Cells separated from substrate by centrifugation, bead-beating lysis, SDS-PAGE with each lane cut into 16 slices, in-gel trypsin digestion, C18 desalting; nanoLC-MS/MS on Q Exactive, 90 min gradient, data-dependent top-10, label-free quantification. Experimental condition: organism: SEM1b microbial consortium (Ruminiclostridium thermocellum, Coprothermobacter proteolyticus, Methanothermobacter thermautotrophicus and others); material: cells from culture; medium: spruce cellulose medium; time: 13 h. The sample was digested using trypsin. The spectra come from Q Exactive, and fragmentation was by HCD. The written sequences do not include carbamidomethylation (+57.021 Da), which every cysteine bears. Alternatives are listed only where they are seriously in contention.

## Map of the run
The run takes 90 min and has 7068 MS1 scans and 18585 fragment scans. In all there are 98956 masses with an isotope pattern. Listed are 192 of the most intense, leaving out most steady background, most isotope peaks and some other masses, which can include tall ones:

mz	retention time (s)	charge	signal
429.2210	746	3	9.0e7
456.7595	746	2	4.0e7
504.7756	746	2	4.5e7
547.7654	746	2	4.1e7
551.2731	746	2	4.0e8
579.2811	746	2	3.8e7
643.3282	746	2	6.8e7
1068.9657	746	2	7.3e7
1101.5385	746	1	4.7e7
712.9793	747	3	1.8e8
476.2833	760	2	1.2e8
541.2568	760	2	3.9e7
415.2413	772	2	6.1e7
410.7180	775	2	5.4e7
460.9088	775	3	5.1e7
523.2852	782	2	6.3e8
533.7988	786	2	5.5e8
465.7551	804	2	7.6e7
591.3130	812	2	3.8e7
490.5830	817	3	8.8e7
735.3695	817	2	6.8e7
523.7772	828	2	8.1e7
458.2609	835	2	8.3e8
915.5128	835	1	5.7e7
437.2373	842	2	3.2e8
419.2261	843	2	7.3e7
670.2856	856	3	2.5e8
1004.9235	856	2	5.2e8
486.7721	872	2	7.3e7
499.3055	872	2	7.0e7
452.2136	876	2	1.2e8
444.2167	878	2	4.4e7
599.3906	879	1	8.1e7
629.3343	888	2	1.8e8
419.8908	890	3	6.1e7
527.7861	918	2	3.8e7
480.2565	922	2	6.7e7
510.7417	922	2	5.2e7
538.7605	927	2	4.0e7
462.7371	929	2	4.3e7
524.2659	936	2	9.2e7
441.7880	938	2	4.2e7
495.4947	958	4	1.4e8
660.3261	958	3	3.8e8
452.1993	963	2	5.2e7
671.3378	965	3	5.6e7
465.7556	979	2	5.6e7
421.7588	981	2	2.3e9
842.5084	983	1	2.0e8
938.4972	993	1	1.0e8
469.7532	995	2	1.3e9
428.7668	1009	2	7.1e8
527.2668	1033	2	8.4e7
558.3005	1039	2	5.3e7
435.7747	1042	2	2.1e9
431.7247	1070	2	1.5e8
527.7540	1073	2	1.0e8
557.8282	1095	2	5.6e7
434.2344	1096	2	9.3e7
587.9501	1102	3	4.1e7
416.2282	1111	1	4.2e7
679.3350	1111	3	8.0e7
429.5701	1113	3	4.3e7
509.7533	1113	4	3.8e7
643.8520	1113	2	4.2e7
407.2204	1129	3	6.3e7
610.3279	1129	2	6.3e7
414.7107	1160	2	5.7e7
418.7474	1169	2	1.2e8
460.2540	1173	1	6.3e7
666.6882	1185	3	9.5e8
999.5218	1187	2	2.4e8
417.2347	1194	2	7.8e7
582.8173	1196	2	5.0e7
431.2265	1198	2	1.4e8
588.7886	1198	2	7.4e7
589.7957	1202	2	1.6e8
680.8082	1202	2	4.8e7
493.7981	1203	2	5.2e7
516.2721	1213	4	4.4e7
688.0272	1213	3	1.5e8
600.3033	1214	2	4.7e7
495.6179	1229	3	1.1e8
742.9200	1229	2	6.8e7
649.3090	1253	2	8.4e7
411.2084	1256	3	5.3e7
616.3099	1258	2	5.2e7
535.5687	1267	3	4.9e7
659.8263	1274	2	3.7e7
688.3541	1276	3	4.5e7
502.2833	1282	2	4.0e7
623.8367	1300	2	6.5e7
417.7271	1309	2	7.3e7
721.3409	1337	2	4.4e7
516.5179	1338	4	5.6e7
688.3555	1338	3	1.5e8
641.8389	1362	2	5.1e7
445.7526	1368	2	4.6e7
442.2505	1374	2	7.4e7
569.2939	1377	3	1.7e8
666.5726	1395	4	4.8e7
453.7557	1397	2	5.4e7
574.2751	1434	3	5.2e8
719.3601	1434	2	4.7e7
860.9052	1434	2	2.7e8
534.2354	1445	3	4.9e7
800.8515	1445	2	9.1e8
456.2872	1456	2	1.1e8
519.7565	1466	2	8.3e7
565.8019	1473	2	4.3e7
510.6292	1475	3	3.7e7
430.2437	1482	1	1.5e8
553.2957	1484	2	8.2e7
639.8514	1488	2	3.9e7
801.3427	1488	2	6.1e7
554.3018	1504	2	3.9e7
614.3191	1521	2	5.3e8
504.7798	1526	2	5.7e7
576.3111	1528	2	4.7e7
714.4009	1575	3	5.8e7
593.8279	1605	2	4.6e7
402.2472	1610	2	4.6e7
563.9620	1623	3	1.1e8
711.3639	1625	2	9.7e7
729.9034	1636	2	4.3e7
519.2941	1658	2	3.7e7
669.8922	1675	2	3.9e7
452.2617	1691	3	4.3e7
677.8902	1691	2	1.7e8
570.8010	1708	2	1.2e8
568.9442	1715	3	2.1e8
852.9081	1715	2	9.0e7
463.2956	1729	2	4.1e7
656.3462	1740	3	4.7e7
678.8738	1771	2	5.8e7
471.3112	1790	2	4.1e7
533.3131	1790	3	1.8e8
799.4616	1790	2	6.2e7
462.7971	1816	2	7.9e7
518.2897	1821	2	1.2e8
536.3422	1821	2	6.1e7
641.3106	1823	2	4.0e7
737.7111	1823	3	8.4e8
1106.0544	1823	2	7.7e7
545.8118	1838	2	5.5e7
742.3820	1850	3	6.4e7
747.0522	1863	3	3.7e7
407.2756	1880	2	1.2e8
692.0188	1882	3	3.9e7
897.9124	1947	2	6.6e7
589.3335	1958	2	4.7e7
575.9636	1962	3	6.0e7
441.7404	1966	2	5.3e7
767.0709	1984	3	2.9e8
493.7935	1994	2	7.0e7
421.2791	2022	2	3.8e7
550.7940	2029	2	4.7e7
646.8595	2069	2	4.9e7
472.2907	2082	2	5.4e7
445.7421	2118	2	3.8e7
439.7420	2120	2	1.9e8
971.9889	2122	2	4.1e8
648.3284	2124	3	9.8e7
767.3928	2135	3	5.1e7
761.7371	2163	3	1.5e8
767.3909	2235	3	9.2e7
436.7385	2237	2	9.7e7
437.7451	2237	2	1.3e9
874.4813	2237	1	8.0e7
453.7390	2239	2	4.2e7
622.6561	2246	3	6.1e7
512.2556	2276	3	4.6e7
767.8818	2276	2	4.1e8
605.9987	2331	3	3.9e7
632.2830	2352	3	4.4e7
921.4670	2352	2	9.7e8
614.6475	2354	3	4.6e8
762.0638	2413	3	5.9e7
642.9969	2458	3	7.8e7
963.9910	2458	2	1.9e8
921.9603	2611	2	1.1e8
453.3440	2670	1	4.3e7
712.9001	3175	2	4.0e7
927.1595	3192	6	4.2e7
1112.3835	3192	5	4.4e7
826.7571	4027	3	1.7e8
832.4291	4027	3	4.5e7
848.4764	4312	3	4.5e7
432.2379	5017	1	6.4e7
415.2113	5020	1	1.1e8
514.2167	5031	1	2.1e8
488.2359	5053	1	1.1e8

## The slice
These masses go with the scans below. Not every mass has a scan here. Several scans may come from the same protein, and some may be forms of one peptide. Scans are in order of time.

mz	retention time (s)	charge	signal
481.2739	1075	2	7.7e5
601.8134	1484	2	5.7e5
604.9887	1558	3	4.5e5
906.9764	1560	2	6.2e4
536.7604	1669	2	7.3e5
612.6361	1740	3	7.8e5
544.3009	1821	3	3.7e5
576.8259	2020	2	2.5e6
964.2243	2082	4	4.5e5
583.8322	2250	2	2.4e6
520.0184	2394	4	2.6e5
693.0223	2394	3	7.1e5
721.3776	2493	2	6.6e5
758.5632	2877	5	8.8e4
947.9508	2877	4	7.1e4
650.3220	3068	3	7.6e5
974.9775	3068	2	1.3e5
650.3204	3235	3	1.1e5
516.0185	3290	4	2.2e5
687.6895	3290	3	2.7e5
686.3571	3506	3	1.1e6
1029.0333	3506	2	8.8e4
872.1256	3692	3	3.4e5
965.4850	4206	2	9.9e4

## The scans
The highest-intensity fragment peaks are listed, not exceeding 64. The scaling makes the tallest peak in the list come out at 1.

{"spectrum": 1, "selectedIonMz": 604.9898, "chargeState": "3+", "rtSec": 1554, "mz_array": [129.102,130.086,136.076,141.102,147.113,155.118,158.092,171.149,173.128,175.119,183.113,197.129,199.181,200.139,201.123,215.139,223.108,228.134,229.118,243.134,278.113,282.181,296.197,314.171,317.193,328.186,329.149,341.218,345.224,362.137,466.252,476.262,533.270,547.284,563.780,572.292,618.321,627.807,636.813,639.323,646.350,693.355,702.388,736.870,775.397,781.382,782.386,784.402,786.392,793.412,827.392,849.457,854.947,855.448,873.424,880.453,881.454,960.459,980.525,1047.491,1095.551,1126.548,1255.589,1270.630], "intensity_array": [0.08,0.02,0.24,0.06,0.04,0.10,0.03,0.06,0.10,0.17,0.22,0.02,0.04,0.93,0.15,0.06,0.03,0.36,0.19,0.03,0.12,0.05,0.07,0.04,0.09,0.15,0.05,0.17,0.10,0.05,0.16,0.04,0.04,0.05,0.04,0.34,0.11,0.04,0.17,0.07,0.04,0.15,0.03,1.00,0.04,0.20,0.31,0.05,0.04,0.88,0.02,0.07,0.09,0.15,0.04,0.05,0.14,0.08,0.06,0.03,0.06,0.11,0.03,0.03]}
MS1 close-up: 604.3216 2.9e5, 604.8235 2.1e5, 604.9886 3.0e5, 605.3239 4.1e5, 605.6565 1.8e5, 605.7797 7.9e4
First choice: NLISIEPDRELSEAAR
Reliability: confident
Fragment ions: [(158.092, "y1-NH3"), (173.128, "int. IS-CO"), (175.119, "y1"), (183.113, "int. IS-H2O"), (200.139, "a2"), (201.123, "int. IS"), (215.139, "int. IE-CO"), (228.134, "b2"), (243.134, "int. IE"), (317.193, "y3"), (341.218, "b3"), (466.252, "y8^2"), (533.270, "y5"), (563.780, "y10-NH3^2"), (572.292, "y10^2"), (627.807, "y11-H2O^2"), (636.813, "y11^2"), (646.350, "y6"), (693.355, "y12^2"), (736.870, "y13^2"), (775.397, "y7"), (784.402, "b14^2"), (793.412, "y14^2"), (1126.548, "y10-NH3"), (1255.589, "y11-NH3")]

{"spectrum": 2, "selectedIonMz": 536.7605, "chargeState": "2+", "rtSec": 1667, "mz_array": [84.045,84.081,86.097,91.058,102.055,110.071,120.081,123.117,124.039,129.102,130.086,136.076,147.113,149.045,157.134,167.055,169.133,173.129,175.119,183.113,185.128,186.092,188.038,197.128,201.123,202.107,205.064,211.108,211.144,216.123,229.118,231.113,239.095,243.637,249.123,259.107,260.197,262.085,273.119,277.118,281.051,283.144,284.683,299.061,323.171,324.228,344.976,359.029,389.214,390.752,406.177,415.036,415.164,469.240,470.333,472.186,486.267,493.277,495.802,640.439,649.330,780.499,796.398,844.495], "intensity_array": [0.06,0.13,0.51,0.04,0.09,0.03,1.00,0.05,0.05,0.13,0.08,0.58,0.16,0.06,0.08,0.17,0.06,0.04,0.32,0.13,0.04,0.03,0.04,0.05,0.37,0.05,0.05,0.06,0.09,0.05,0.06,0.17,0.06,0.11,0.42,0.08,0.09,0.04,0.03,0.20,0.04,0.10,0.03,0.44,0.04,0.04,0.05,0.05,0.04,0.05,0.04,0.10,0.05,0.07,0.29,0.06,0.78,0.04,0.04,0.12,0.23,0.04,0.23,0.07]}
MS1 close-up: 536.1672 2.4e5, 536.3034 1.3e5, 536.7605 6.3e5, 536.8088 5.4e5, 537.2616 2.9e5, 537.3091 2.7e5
First choice: EFFYPVDR
Reliability: confident
Fragment ions: [(84.045, "imm E-H2O"), (102.055, "a1"), (120.081, "imm F"), (136.076, "imm Y"), (169.133, "int. PV-CO"), (175.119, "y1"), (197.128, "int. PV"), (243.637, "y4^2"), (249.123, "a2"), (259.107, "b2-H2O"), (273.119, "y2-NH3"), (277.118, "b2"), (389.214, "y3"), (406.177, "b3-H2O"), (469.240, "y4-NH3"), (486.267, "y4"), (649.330, "y5"), (796.398, "y6")]

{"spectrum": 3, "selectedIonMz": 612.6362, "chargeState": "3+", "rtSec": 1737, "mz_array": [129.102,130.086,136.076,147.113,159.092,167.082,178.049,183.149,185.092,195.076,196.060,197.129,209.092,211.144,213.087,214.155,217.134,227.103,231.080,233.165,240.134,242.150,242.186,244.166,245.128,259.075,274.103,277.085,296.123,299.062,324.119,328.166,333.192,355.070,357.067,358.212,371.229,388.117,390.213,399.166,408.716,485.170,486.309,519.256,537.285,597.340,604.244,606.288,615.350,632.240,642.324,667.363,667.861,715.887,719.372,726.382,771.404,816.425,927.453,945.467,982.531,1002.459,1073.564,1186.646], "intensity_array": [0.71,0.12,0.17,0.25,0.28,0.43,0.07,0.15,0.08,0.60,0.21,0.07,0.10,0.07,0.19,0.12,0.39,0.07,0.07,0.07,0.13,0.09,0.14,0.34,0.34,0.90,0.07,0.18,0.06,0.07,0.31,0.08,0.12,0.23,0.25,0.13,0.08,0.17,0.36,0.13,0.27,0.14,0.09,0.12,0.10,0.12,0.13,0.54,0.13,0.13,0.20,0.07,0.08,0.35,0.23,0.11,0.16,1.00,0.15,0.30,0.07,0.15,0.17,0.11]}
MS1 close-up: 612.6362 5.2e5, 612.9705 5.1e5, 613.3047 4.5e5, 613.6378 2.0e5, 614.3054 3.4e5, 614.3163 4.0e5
First choice: EM[+15.9949]EPFLKEPLSEGWK
Reliability: confident
Fragment ions: [(129.102, "y1-H2O"), (130.086, "y1-NH3"), (147.113, "y1"), (159.092, "imm W"), (183.149, "int. PL-CO"), (209.092, "int. EP-H2O"), (211.144, "int. PL"), (213.087, "b2-CH4SO"), (217.134, "int. PF-CO"), (227.103, "int. EP"), (242.186, "int. LK"), (245.128, "int. PF"), (259.075, "b2-H2O"), (274.103, "int. SEG"), (277.085, "b2"), (333.192, "y2"), (358.212, "int. PFL"), (371.229, "int. LKE"), (388.117, "b3-H2O"), (390.213, "y3"), (408.716, "y7^2"), (485.170, "b4-H2O"), (486.309, "int. PFLK"), (519.256, "y4"), (537.285, "y9^2"), (606.288, "y5"), (615.350, "int. PFLKE"), (632.240, "b5-H2O"), (667.363, "y11^2"), (667.861, "y11^2+i"), (715.887, "y12^2"), (719.372, "y6"), (771.404, "y13-H2O^2"), (816.425, "y7"), (927.453, "y8-H2O"), (945.467, "y8"), (1002.459, "b8-H2O"), (1073.564, "y9"), (1186.646, "y10")]

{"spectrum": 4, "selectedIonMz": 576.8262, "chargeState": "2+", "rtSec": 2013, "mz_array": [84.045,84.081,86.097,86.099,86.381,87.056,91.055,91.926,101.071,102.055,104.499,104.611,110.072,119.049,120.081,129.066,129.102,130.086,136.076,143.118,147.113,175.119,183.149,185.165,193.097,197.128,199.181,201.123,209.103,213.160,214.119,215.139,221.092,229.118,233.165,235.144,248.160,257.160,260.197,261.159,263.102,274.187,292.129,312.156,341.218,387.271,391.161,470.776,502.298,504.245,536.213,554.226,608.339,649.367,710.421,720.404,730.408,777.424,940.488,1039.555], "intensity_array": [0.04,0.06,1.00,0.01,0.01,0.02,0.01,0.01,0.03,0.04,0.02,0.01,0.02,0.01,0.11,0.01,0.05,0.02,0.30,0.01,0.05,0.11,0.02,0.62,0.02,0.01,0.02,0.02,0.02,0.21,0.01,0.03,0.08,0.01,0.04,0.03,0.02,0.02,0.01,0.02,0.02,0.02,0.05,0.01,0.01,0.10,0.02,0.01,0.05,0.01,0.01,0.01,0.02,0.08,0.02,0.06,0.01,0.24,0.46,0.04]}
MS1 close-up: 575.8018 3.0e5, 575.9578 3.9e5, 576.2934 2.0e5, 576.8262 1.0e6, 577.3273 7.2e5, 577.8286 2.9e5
First choice: IVYGAFDIVR
Reliability: confident
Fragment ions: [(86.097, "imm L/I"), (101.071, "int. GA-CO"), (120.081, "imm F"), (129.066, "int. GA"), (136.076, "imm Y"), (175.119, "y1"), (185.165, "a2"), (193.097, "int. YG-CO"), (201.123, "int. DI-CO"), (213.160, "b2"), (221.092, "int. YG"), (229.118, "int. DI"), (257.160, "y2-NH3"), (263.102, "int. FD"), (274.187, "y2"), (292.129, "int. YGA"), (387.271, "y3"), (391.161, "int. GAFD"), (502.298, "y4"), (649.367, "y5"), (720.404, "y6"), (777.424, "y7"), (940.488, "y8"), (1039.555, "y9")]

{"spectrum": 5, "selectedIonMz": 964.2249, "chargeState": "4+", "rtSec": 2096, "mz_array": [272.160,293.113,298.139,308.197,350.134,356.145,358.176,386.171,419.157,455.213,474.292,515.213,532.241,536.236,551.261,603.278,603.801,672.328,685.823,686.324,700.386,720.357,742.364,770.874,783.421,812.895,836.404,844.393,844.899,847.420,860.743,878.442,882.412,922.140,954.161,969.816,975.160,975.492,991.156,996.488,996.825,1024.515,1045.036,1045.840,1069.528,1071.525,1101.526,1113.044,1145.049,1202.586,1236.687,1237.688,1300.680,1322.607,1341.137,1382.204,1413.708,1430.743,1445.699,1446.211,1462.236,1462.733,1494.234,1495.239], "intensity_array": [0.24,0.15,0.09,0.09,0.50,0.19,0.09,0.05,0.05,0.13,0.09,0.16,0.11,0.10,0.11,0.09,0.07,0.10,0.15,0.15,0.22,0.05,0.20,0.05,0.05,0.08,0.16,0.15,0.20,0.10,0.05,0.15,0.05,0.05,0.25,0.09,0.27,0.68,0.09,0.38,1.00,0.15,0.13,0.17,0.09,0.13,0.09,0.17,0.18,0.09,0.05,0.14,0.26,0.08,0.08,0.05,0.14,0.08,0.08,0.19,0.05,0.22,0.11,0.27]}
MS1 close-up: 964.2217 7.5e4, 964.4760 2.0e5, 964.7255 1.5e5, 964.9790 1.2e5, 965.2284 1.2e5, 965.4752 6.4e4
First choice: GYEVSLAFPPLN[+0.9840]YGGHPYHHLGMPGTIVM[+15.9949]PEEVVK at M+1
Reliability: tentative
Also possible: GYEVSLAFPPLNYGGHPYHHLGMPGTIVM[+15.9949]PEEVVK at M+2, doubtful
Fragment ions for the first candidate: [(350.134, "b3"), (474.292, "y4"), (536.236, "b5"), (700.386, "y6"), (720.357, "b7"), (783.421, "y7-CH4SO"), (847.420, "y7"), (1445.699, "b27-NH3^2"), (1446.211, "b27-NH3^2+i")]

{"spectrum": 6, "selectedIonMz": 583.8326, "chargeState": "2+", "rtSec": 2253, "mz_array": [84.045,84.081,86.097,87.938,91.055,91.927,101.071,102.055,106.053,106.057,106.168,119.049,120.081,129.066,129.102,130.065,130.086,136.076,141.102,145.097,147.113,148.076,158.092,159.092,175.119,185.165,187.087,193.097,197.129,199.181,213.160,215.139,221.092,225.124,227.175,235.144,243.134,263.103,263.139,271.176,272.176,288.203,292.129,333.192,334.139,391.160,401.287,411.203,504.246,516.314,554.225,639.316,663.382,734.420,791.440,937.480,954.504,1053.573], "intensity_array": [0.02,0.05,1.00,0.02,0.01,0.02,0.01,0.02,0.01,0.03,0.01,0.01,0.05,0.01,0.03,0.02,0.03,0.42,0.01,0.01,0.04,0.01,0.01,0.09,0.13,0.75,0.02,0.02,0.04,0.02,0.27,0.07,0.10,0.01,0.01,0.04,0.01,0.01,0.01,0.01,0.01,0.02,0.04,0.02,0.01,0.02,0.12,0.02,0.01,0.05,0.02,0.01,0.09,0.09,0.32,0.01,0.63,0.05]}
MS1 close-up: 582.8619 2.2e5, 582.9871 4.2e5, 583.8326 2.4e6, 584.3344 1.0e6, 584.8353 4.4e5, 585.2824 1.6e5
First choice: no confident match

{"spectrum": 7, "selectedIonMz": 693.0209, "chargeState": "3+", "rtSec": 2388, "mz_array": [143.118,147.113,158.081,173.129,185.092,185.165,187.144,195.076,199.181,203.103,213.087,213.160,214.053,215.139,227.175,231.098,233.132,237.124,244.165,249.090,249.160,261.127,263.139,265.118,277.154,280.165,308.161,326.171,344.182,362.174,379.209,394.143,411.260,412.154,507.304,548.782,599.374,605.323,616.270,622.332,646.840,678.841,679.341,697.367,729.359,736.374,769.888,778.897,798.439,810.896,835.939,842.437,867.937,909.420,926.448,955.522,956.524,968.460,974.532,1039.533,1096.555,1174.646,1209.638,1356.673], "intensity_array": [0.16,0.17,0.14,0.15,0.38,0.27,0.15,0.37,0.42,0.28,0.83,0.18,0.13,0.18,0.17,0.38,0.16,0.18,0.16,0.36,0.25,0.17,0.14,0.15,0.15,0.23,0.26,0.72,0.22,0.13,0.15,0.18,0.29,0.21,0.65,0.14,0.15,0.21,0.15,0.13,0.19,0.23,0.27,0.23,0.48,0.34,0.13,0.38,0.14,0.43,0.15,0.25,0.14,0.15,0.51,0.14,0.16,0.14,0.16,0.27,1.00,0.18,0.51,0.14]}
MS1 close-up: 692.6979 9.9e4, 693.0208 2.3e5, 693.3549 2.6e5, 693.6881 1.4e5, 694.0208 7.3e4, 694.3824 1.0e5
First choice: ETLIYTM[+15.9949]LGLW[+3.9949]NDGFRK
Reliability: fairly confident
Fragment ions: [(147.113, "y1"), (187.144, "int. TL-CO"), (199.181, "int. LI-CO"), (203.103, "a2"), (213.087, "b2-H2O"), (215.139, "int. TL"), (227.175, "int. LI"), (231.098, "b2"), (233.132, "int. M[+15.9949]L-CO"), (237.124, "int. YT-CO"), (249.090, "int. TM[+15.9949]"), (249.160, "int. IY-CO"), (261.127, "int. M[+15.9949]L"), (265.118, "int. YT"), (277.154, "int. IY"), (326.171, "b3-H2O"), (344.182, "b3"), (362.174, "int. TM[+15.9949]L"), (394.143, "int. YTM[+15.9949]-H2O"), (412.154, "int. YTM[+15.9949]"), (507.304, "y4"), (548.782, "y9^2"), (605.323, "y10^2"), (622.332, "y5"), (646.840, "y11-CH4SO^2"), (678.841, "y11^2"), (679.341, "y11^2+i"), (697.367, "y12-CH4SO^2"), (729.359, "y12^2"), (736.374, "y6"), (778.897, "y13-CH4SO^2"), (810.896, "y13^2"), (909.420, "y7-NH3"), (926.448, "y7"), (1039.533, "y8"), (1096.555, "y9"), (1209.638, "y10"), (1356.673, "y11")]

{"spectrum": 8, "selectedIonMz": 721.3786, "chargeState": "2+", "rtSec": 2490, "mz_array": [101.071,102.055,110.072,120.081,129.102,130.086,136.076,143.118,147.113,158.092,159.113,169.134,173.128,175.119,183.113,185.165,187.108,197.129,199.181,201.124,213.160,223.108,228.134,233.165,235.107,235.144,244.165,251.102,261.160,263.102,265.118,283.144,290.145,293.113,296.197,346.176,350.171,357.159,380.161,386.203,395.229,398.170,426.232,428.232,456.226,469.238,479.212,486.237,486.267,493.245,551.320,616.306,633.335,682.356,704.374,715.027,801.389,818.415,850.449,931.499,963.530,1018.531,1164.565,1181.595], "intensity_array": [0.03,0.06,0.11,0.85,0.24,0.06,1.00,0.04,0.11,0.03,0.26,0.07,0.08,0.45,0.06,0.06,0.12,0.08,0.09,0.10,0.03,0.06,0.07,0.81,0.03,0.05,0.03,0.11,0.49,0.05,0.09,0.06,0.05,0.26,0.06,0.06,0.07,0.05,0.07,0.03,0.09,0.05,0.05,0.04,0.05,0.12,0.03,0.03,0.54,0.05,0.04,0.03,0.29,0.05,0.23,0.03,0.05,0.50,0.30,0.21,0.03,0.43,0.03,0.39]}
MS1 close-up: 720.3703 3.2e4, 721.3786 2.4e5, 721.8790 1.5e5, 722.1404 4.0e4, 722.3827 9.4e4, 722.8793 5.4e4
First choice: SVYELPAMGVFTK
Reliability: fairly confident
Fragment ions: [(102.055, "imm E"), (120.081, "imm F"), (129.102, "y1-H2O"), (130.086, "y1-NH3"), (136.076, "imm Y"), (147.113, "y1"), (159.113, "a2"), (187.108, "b2"), (350.171, "b3"), (357.159, "int. PAMG"), (395.229, "y3"), (456.226, "int. PAMGV"), (479.212, "b4"), (551.320, "y5"), (682.356, "y6"), (850.449, "y8"), (963.530, "y9")]

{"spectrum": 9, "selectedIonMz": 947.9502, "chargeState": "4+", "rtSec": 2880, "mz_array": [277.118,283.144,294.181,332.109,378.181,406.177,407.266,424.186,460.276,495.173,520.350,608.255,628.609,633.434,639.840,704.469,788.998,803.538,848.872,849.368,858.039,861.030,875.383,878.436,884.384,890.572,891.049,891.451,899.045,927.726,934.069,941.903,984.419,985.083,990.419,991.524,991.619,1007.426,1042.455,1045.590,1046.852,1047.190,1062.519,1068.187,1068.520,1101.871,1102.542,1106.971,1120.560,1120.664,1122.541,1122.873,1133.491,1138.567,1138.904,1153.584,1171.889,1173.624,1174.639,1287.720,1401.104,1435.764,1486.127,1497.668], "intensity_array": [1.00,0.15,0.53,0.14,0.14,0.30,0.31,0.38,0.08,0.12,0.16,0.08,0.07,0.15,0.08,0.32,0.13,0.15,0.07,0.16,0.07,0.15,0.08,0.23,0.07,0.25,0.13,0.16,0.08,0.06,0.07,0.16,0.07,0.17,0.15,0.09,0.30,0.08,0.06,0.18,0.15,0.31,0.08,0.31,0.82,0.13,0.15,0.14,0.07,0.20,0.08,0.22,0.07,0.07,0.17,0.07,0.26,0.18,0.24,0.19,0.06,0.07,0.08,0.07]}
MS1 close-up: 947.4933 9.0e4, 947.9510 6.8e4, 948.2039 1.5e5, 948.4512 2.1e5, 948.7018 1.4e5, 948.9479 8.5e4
First choice: EFFYPVDREDSM[+15.9949]ETHFVHADEAETSVALLLFK
Reliability: fairly confident
Fragment ions: [(277.118, "b2"), (294.181, "y2"), (332.109, "int. EDS"), (406.177, "b3-H2O"), (407.266, "y3"), (424.186, "b3"), (520.350, "y4"), (633.434, "y5"), (704.469, "y6"), (803.538, "y7"), (890.572, "y8"), (991.619, "y9"), (1068.187, "y28^3"), (1068.520, "y28^3+i"), (1120.560, "y20-NH3^2"), (1120.664, "y10"), (1122.541, "y29^3"), (1122.873, "y29^3+i"), (1133.491, "b18-NH3^2"), (1435.764, "y13")]

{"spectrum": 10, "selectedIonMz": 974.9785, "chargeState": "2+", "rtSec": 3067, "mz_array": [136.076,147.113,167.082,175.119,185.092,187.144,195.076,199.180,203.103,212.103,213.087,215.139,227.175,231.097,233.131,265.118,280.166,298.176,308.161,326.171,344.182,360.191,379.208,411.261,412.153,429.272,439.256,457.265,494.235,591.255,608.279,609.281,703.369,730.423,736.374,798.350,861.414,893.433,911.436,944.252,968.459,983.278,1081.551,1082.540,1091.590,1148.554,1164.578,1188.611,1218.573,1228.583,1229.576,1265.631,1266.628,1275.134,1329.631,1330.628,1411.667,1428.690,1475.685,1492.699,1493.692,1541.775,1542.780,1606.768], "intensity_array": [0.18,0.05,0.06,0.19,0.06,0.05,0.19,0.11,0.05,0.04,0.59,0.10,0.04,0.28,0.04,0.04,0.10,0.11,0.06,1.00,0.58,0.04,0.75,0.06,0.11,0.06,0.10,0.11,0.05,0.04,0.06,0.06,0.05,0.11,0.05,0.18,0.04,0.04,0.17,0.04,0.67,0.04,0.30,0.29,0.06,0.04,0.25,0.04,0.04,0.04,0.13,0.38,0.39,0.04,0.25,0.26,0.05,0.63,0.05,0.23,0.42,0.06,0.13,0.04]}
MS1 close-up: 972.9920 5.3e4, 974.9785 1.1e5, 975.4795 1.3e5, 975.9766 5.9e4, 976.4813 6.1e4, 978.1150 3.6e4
Against scan 7, this peptide measures about 128.10 Da lighter. The peaks in common include scan 7's b2 and b3. Shifted by that mass: that scan's y4 to 379.208 (y3 here), y5 to 494.235 (y4 here), y6 to 608.279 (y5 here), y7 to 798.350 (y6 here), y8 to 911.436 (y7 here).
First choice: ETLIYTM[+15.9949]LGLW[+3.9949]NDGFR
Reliability: fairly confident
Fragment ions: [(136.076, "imm Y"), (175.119, "y1"), (187.144, "int. TL-CO"), (199.180, "int. LI-CO"), (203.103, "a2"), (213.087, "b2-H2O"), (215.139, "int. TL"), (227.175, "int. LI"), (231.097, "b2"), (265.118, "int. YT"), (326.171, "b3-H2O"), (344.182, "b3"), (379.208, "y3"), (412.153, "int. YTM[+15.9949]"), (429.272, "a4"), (439.256, "b4-H2O"), (457.265, "b4"), (494.235, "y4"), (591.255, "y5-NH3"), (608.279, "y5"), (703.369, "b6-H2O"), (798.350, "y6"), (893.433, "y7-H2O"), (911.436, "y7"), (968.459, "y8"), (1081.551, "y9"), (1164.578, "y10-CH4SO"), (1228.583, "y10"), (1265.631, "y11-CH4SO"), (1266.628, "y11-CH4SO+i"), (1329.631, "y11"), (1330.628, "y11+i"), (1428.690, "y12-CH4SO"), (1492.699, "y12"), (1493.692, "y12+i"), (1541.775, "y13-CH4SO")]

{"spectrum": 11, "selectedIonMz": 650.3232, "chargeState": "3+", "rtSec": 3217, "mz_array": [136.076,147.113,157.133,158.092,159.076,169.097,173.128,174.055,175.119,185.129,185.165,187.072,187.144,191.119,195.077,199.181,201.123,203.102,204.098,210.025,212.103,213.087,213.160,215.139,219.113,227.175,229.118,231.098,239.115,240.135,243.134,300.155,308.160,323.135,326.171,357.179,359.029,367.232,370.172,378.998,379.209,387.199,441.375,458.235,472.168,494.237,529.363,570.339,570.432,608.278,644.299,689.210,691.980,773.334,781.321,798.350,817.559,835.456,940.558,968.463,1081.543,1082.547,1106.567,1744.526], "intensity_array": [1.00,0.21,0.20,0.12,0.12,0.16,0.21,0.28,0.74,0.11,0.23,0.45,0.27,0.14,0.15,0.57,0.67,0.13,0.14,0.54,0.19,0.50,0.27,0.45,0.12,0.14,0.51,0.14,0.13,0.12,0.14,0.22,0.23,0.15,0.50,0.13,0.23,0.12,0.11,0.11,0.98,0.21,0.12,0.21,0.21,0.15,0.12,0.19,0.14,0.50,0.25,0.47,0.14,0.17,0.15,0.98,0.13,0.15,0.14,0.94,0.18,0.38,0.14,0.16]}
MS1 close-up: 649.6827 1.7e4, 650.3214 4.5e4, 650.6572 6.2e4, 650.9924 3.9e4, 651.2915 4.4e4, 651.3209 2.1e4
The same neutral mass as scan 10, in a different charge state, but 3 min later. The peaks in common include scan 10's b2, y1, y3, y4, y5, y6, y8 and y9.
First choice: ETLIYTM[+15.9949]LGLW[+3.9949]NDGFR
Reliability: fairly confident
Fragment ions: [(136.076, "imm Y"), (158.092, "y1-NH3"), (175.119, "y1"), (203.102, "a2"), (213.087, "b2-H2O"), (231.098, "b2"), (326.171, "b3-H2O"), (379.209, "y3"), (494.237, "y4"), (608.278, "y5"), (781.321, "y6-NH3"), (798.350, "y6"), (968.463, "y8"), (1081.543, "y9")]

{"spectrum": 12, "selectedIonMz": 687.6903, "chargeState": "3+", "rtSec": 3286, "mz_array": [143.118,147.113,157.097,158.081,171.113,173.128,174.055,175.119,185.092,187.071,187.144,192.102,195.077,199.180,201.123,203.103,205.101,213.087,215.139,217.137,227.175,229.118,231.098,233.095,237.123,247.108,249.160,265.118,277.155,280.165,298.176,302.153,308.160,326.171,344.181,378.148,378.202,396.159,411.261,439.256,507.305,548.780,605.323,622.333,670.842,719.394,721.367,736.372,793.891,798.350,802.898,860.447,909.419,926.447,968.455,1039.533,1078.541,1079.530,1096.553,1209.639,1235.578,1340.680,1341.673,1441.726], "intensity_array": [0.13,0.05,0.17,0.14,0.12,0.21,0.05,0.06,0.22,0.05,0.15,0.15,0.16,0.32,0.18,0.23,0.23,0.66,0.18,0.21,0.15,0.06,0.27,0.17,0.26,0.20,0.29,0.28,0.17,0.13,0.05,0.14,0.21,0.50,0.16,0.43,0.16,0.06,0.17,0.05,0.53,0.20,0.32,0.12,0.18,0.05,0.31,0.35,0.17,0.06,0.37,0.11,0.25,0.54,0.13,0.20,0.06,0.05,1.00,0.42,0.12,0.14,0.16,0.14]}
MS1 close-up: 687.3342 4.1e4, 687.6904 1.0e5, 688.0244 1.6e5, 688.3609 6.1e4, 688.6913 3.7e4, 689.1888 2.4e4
Relative to scan 7, this peptide measures about 15.99 Da lighter. The peaks in common include scan 7's y5, y6, y7, y8, y9, y9^2, y10 and y10^2. Shifted by that mass, divided by the ion's charge: scan 7's y11 to 1340.680, y11^2 to 670.842, y13^2 to 802.898.
First choice: ETLIYTMLGLW[+3.9949]NDGFRK
Reliability: fairly confident
Fragment ions: [(143.118, "int. LG-CO"), (147.113, "y1"), (171.113, "int. LG"), (187.144, "int. TL-CO"), (199.180, "int. LI-CO"), (203.103, "a2"), (205.101, "int. TM-CO"), (213.087, "b2-H2O"), (215.139, "int. TL"), (227.175, "int. LI"), (231.098, "b2"), (233.095, "int. TM"), (237.123, "int. YT-CO"), (247.108, "int. YT-H2O"), (249.160, "int. IY-CO"), (265.118, "int. YT"), (277.155, "int. IY"), (302.153, "int. MLG"), (326.171, "b3-H2O"), (344.181, "b3"), (378.148, "int. YTM-H2O"), (378.202, "int. IYT"), (396.159, "int. YTM"), (439.256, "b4-H2O"), (507.305, "y4"), (548.780, "y9^2"), (605.323, "y10^2"), (622.333, "y5"), (670.842, "y11^2"), (736.372, "y6"), (793.891, "y13-H2O^2"), (802.898, "y13^2"), (909.419, "y7-NH3"), (926.447, "y7"), (1039.533, "y8"), (1078.541, "y9-H2O"), (1079.530, "y9-NH3"), (1096.553, "y9"), (1209.639, "y10"), (1340.680, "y11"), (1341.673, "y11+i"), (1441.726, "y12")]

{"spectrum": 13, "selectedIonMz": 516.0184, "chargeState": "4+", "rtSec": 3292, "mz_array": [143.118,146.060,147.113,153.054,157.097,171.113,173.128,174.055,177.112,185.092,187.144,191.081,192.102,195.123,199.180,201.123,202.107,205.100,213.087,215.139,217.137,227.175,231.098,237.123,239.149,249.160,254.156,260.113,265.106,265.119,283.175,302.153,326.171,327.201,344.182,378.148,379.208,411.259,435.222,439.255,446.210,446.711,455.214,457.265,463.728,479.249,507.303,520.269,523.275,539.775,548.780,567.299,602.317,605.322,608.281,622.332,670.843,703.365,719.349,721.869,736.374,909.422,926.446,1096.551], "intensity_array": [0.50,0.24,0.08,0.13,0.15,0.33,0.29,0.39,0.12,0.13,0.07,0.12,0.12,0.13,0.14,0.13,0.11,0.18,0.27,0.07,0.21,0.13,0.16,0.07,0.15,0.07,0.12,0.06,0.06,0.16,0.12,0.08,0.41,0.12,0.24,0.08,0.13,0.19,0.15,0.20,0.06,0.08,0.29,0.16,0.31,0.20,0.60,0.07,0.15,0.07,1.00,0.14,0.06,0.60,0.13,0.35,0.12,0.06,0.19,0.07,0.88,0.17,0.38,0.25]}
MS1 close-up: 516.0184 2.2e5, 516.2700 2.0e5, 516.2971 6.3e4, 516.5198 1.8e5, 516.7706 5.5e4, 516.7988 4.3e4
Same neutral mass as scan 12, at another charge and at about the same time. Recurring here: that scan's y4, y5, y6, y7, y9, y9^2, y10^2 and y11^2.
First choice: ETLIYTMLGLW[+3.9949]NDGFRK
Reliability: fairly confident
Fragment ions: [(143.118, "int. LG-CO"), (147.113, "y1"), (171.113, "int. LG"), (187.144, "int. TL-CO"), (199.180, "int. LI-CO"), (213.087, "b2-H2O"), (215.139, "int. TL"), (227.175, "int. LI"), (231.098, "b2"), (237.123, "int. YT-CO"), (254.156, "y4^2"), (265.119, "int. YT"), (302.153, "int. MLG"), (326.171, "b3-H2O"), (344.182, "b3"), (439.255, "b4-H2O"), (455.214, "y7-NH3^2"), (457.265, "b4"), (463.728, "y7^2"), (507.303, "y4"), (520.269, "y8^2"), (539.775, "y9-H2O^2"), (548.780, "y9^2"), (602.317, "b5-H2O"), (605.322, "y10^2"), (622.332, "y5"), (670.843, "y11^2"), (703.365, "b6-H2O"), (719.349, "y6-NH3"), (736.374, "y6"), (909.422, "y7-NH3"), (926.446, "y7"), (1096.551, "y9")]

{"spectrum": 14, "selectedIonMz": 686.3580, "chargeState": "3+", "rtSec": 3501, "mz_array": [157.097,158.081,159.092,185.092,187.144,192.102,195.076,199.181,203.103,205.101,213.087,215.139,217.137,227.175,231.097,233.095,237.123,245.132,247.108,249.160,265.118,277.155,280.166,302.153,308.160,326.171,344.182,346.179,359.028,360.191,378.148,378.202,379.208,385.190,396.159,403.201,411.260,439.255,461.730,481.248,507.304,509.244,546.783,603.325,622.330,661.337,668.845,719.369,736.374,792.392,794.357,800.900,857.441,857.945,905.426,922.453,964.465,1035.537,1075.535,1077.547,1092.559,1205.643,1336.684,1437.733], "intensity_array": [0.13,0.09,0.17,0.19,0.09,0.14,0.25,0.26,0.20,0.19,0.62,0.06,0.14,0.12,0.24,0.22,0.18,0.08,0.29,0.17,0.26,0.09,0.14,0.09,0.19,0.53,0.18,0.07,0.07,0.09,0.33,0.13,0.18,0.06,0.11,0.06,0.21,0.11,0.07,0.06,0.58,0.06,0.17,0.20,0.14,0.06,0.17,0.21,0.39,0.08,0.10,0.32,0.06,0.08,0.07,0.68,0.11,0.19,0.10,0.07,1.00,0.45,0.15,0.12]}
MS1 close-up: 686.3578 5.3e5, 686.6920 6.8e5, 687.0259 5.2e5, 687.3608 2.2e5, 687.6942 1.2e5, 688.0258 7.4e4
Relative to scan 13, the neutral mass is about 3.99 Da lighter. Shared peaks include that scan's b2, b3, y4, y5 and y6. Moved by the same mass, divided by the ion's charge: scan 13's y7 to 922.453, y7^2 to 461.730, y9 to 1092.559, y9^2 to 546.783, y10^2 to 603.325.
First choice: ETLIYTMLGLWNDGFRK
Reliability: confident
Fragment ions: [(159.092, "imm W"), (187.144, "int. TL-CO"), (199.181, "int. LI-CO"), (203.103, "a2"), (205.101, "int. TM-CO"), (213.087, "b2-H2O"), (215.139, "int. TL"), (217.137, "int. ML-CO"), (227.175, "int. LI"), (231.097, "b2"), (233.095, "int. TM"), (237.123, "int. YT-CO"), (245.132, "int. ML"), (247.108, "int. YT-H2O"), (249.160, "int. IY-CO"), (265.118, "int. YT"), (277.155, "int. IY"), (302.153, "int. MLG"), (326.171, "b3-H2O"), (344.182, "b3"), (346.179, "int. TML"), (360.191, "int. IYT-H2O"), (378.148, "int. YTM-H2O"), (378.202, "int. IYT"), (396.159, "int. YTM"), (403.201, "int. TMLG"), (439.255, "b4-H2O"), (461.730, "y7^2"), (507.304, "y4"), (509.244, "int. IYTM"), (546.783, "y9^2"), (603.325, "y10^2"), (622.330, "y5"), (668.845, "y11^2"), (719.369, "y12^2"), (736.374, "y6"), (792.392, "y13-NH3^2"), (800.900, "y13^2"), (857.441, "y14^2"), (857.945, "y14^2+i"), (905.426, "y7-NH3"), (922.453, "y7"), (1035.537, "y8"), (1075.535, "y9-NH3"), (1092.559, "y9"), (1205.643, "y10"), (1336.684, "y11"), (1437.733, "y12")]

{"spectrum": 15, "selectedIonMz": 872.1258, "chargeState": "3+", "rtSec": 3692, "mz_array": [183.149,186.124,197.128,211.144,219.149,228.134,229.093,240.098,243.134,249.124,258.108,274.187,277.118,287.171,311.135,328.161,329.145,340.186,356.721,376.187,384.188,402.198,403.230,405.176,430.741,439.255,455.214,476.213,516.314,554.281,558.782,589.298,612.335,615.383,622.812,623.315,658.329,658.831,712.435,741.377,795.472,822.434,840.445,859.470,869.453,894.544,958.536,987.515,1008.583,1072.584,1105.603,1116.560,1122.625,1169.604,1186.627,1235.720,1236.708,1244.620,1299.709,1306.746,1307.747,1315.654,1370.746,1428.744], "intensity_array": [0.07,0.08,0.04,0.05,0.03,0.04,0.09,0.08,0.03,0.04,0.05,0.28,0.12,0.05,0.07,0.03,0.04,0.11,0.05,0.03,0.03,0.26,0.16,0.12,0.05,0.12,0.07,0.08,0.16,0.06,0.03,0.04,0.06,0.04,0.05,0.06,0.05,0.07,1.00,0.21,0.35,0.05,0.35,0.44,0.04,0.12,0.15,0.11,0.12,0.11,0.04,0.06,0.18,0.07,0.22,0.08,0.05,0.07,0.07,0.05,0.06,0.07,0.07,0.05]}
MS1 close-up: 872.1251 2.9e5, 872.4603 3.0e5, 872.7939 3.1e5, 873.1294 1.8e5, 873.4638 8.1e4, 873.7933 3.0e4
First choice: unknown

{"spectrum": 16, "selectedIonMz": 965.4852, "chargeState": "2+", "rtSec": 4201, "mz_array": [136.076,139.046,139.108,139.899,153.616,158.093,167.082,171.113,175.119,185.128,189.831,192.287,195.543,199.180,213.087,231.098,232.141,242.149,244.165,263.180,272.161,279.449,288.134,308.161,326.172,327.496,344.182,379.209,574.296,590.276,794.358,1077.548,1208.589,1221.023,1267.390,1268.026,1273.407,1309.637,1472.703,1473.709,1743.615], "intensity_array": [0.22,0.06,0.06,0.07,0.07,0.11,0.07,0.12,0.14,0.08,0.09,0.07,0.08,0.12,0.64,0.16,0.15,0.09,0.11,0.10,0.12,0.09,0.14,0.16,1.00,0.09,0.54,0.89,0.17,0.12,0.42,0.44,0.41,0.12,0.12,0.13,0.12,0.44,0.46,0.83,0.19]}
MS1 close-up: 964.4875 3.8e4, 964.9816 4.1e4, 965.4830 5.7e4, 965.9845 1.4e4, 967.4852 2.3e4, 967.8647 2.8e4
First choice: ETLIYTMLGLWNDGFR at M+1
Reliability: confident
Fragment ions: [(136.076, "imm Y"), (158.093, "y1-NH3"), (171.113, "int. LG"), (175.119, "y1"), (213.087, "b2-H2O"), (231.098, "b2"), (326.172, "b3-H2O"), (344.182, "b3"), (379.209, "y3"), (794.358, "y6"), (1077.548, "y9"), (1208.589, "y10"), (1309.637, "y11"), (1472.703, "y12"), (1473.709, "y12+i")]

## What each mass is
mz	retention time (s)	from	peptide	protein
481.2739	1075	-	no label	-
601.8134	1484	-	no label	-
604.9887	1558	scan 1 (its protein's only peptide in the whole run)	NLISIEPDRELSEAAR	Inosine-5'-monophosphate dehydrogenase related protein V (O27294) (rests on one peptide)
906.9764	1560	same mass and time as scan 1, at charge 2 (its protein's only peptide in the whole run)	NLISIEPDRELSEAAR	Inosine-5'-monophosphate dehydrogenase related protein V (O27294) (rests on one peptide)
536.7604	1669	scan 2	EFFYPVDR	Putative creatinine amidohydrolase (L7VIX2)
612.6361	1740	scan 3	EM[+15.9949]EPFLKEPLSEGWK	Putative creatinine amidohydrolase (L7VIX2)
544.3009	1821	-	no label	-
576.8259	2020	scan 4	IVYGAFDIVR	rpsG
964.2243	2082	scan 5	GYEVSLAFPPLN[+0.9840]YGGHPYHHLGMPGTIVM[+15.9949]PEEVVK at M+1 (uncertain)	Putative creatinine amidohydrolase (L7VIX2), if the peptide is right
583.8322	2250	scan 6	no label	-
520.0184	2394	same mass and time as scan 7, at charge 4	ETLIYTM[+15.9949]LGLW[+3.9949]NDGFRK	Putative creatinine amidohydrolase (L7VIX2)
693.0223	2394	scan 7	ETLIYTM[+15.9949]LGLW[+3.9949]NDGFRK	Putative creatinine amidohydrolase (L7VIX2)
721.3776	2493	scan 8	SVYELPAMGVFTK	Putative creatinine amidohydrolase (L7VIX2)
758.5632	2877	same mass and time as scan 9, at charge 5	EFFYPVDREDSM[+15.9949]ETHFVHADEAETSVALLLFK	Putative creatinine amidohydrolase (L7VIX2)
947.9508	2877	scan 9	EFFYPVDREDSM[+15.9949]ETHFVHADEAETSVALLLFK	Putative creatinine amidohydrolase (L7VIX2)
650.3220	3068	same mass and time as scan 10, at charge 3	ETLIYTM[+15.9949]LGLW[+3.9949]NDGFR	Putative creatinine amidohydrolase (L7VIX2)
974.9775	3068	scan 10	ETLIYTM[+15.9949]LGLW[+3.9949]NDGFR	Putative creatinine amidohydrolase (L7VIX2)
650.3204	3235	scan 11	ETLIYTM[+15.9949]LGLW[+3.9949]NDGFR	Putative creatinine amidohydrolase (L7VIX2)
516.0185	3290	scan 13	ETLIYTMLGLW[+3.9949]NDGFRK	Putative creatinine amidohydrolase (L7VIX2)
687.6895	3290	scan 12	ETLIYTMLGLW[+3.9949]NDGFRK	Putative creatinine amidohydrolase (L7VIX2)
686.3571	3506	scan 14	ETLIYTMLGLWNDGFRK	Putative creatinine amidohydrolase (L7VIX2)
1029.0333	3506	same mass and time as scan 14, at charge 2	ETLIYTMLGLWNDGFRK	Putative creatinine amidohydrolase (L7VIX2)
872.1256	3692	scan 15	no label	-
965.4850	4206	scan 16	ETLIYTMLGLWNDGFR at M+1	Putative creatinine amidohydrolase (L7VIX2)

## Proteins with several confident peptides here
- Scans 2, 3, 7, 8, 9, 10, 11, 12, 13, 14 and 16: 6 peptides of Putative creatinine amidohydrolase (Cst_c10320, L7VIX2, Thermoclostridium stercorarium). These scans cover residues 151-167, 208-239 and 344-371 of its 372 residues. Scan 5 may belong here too.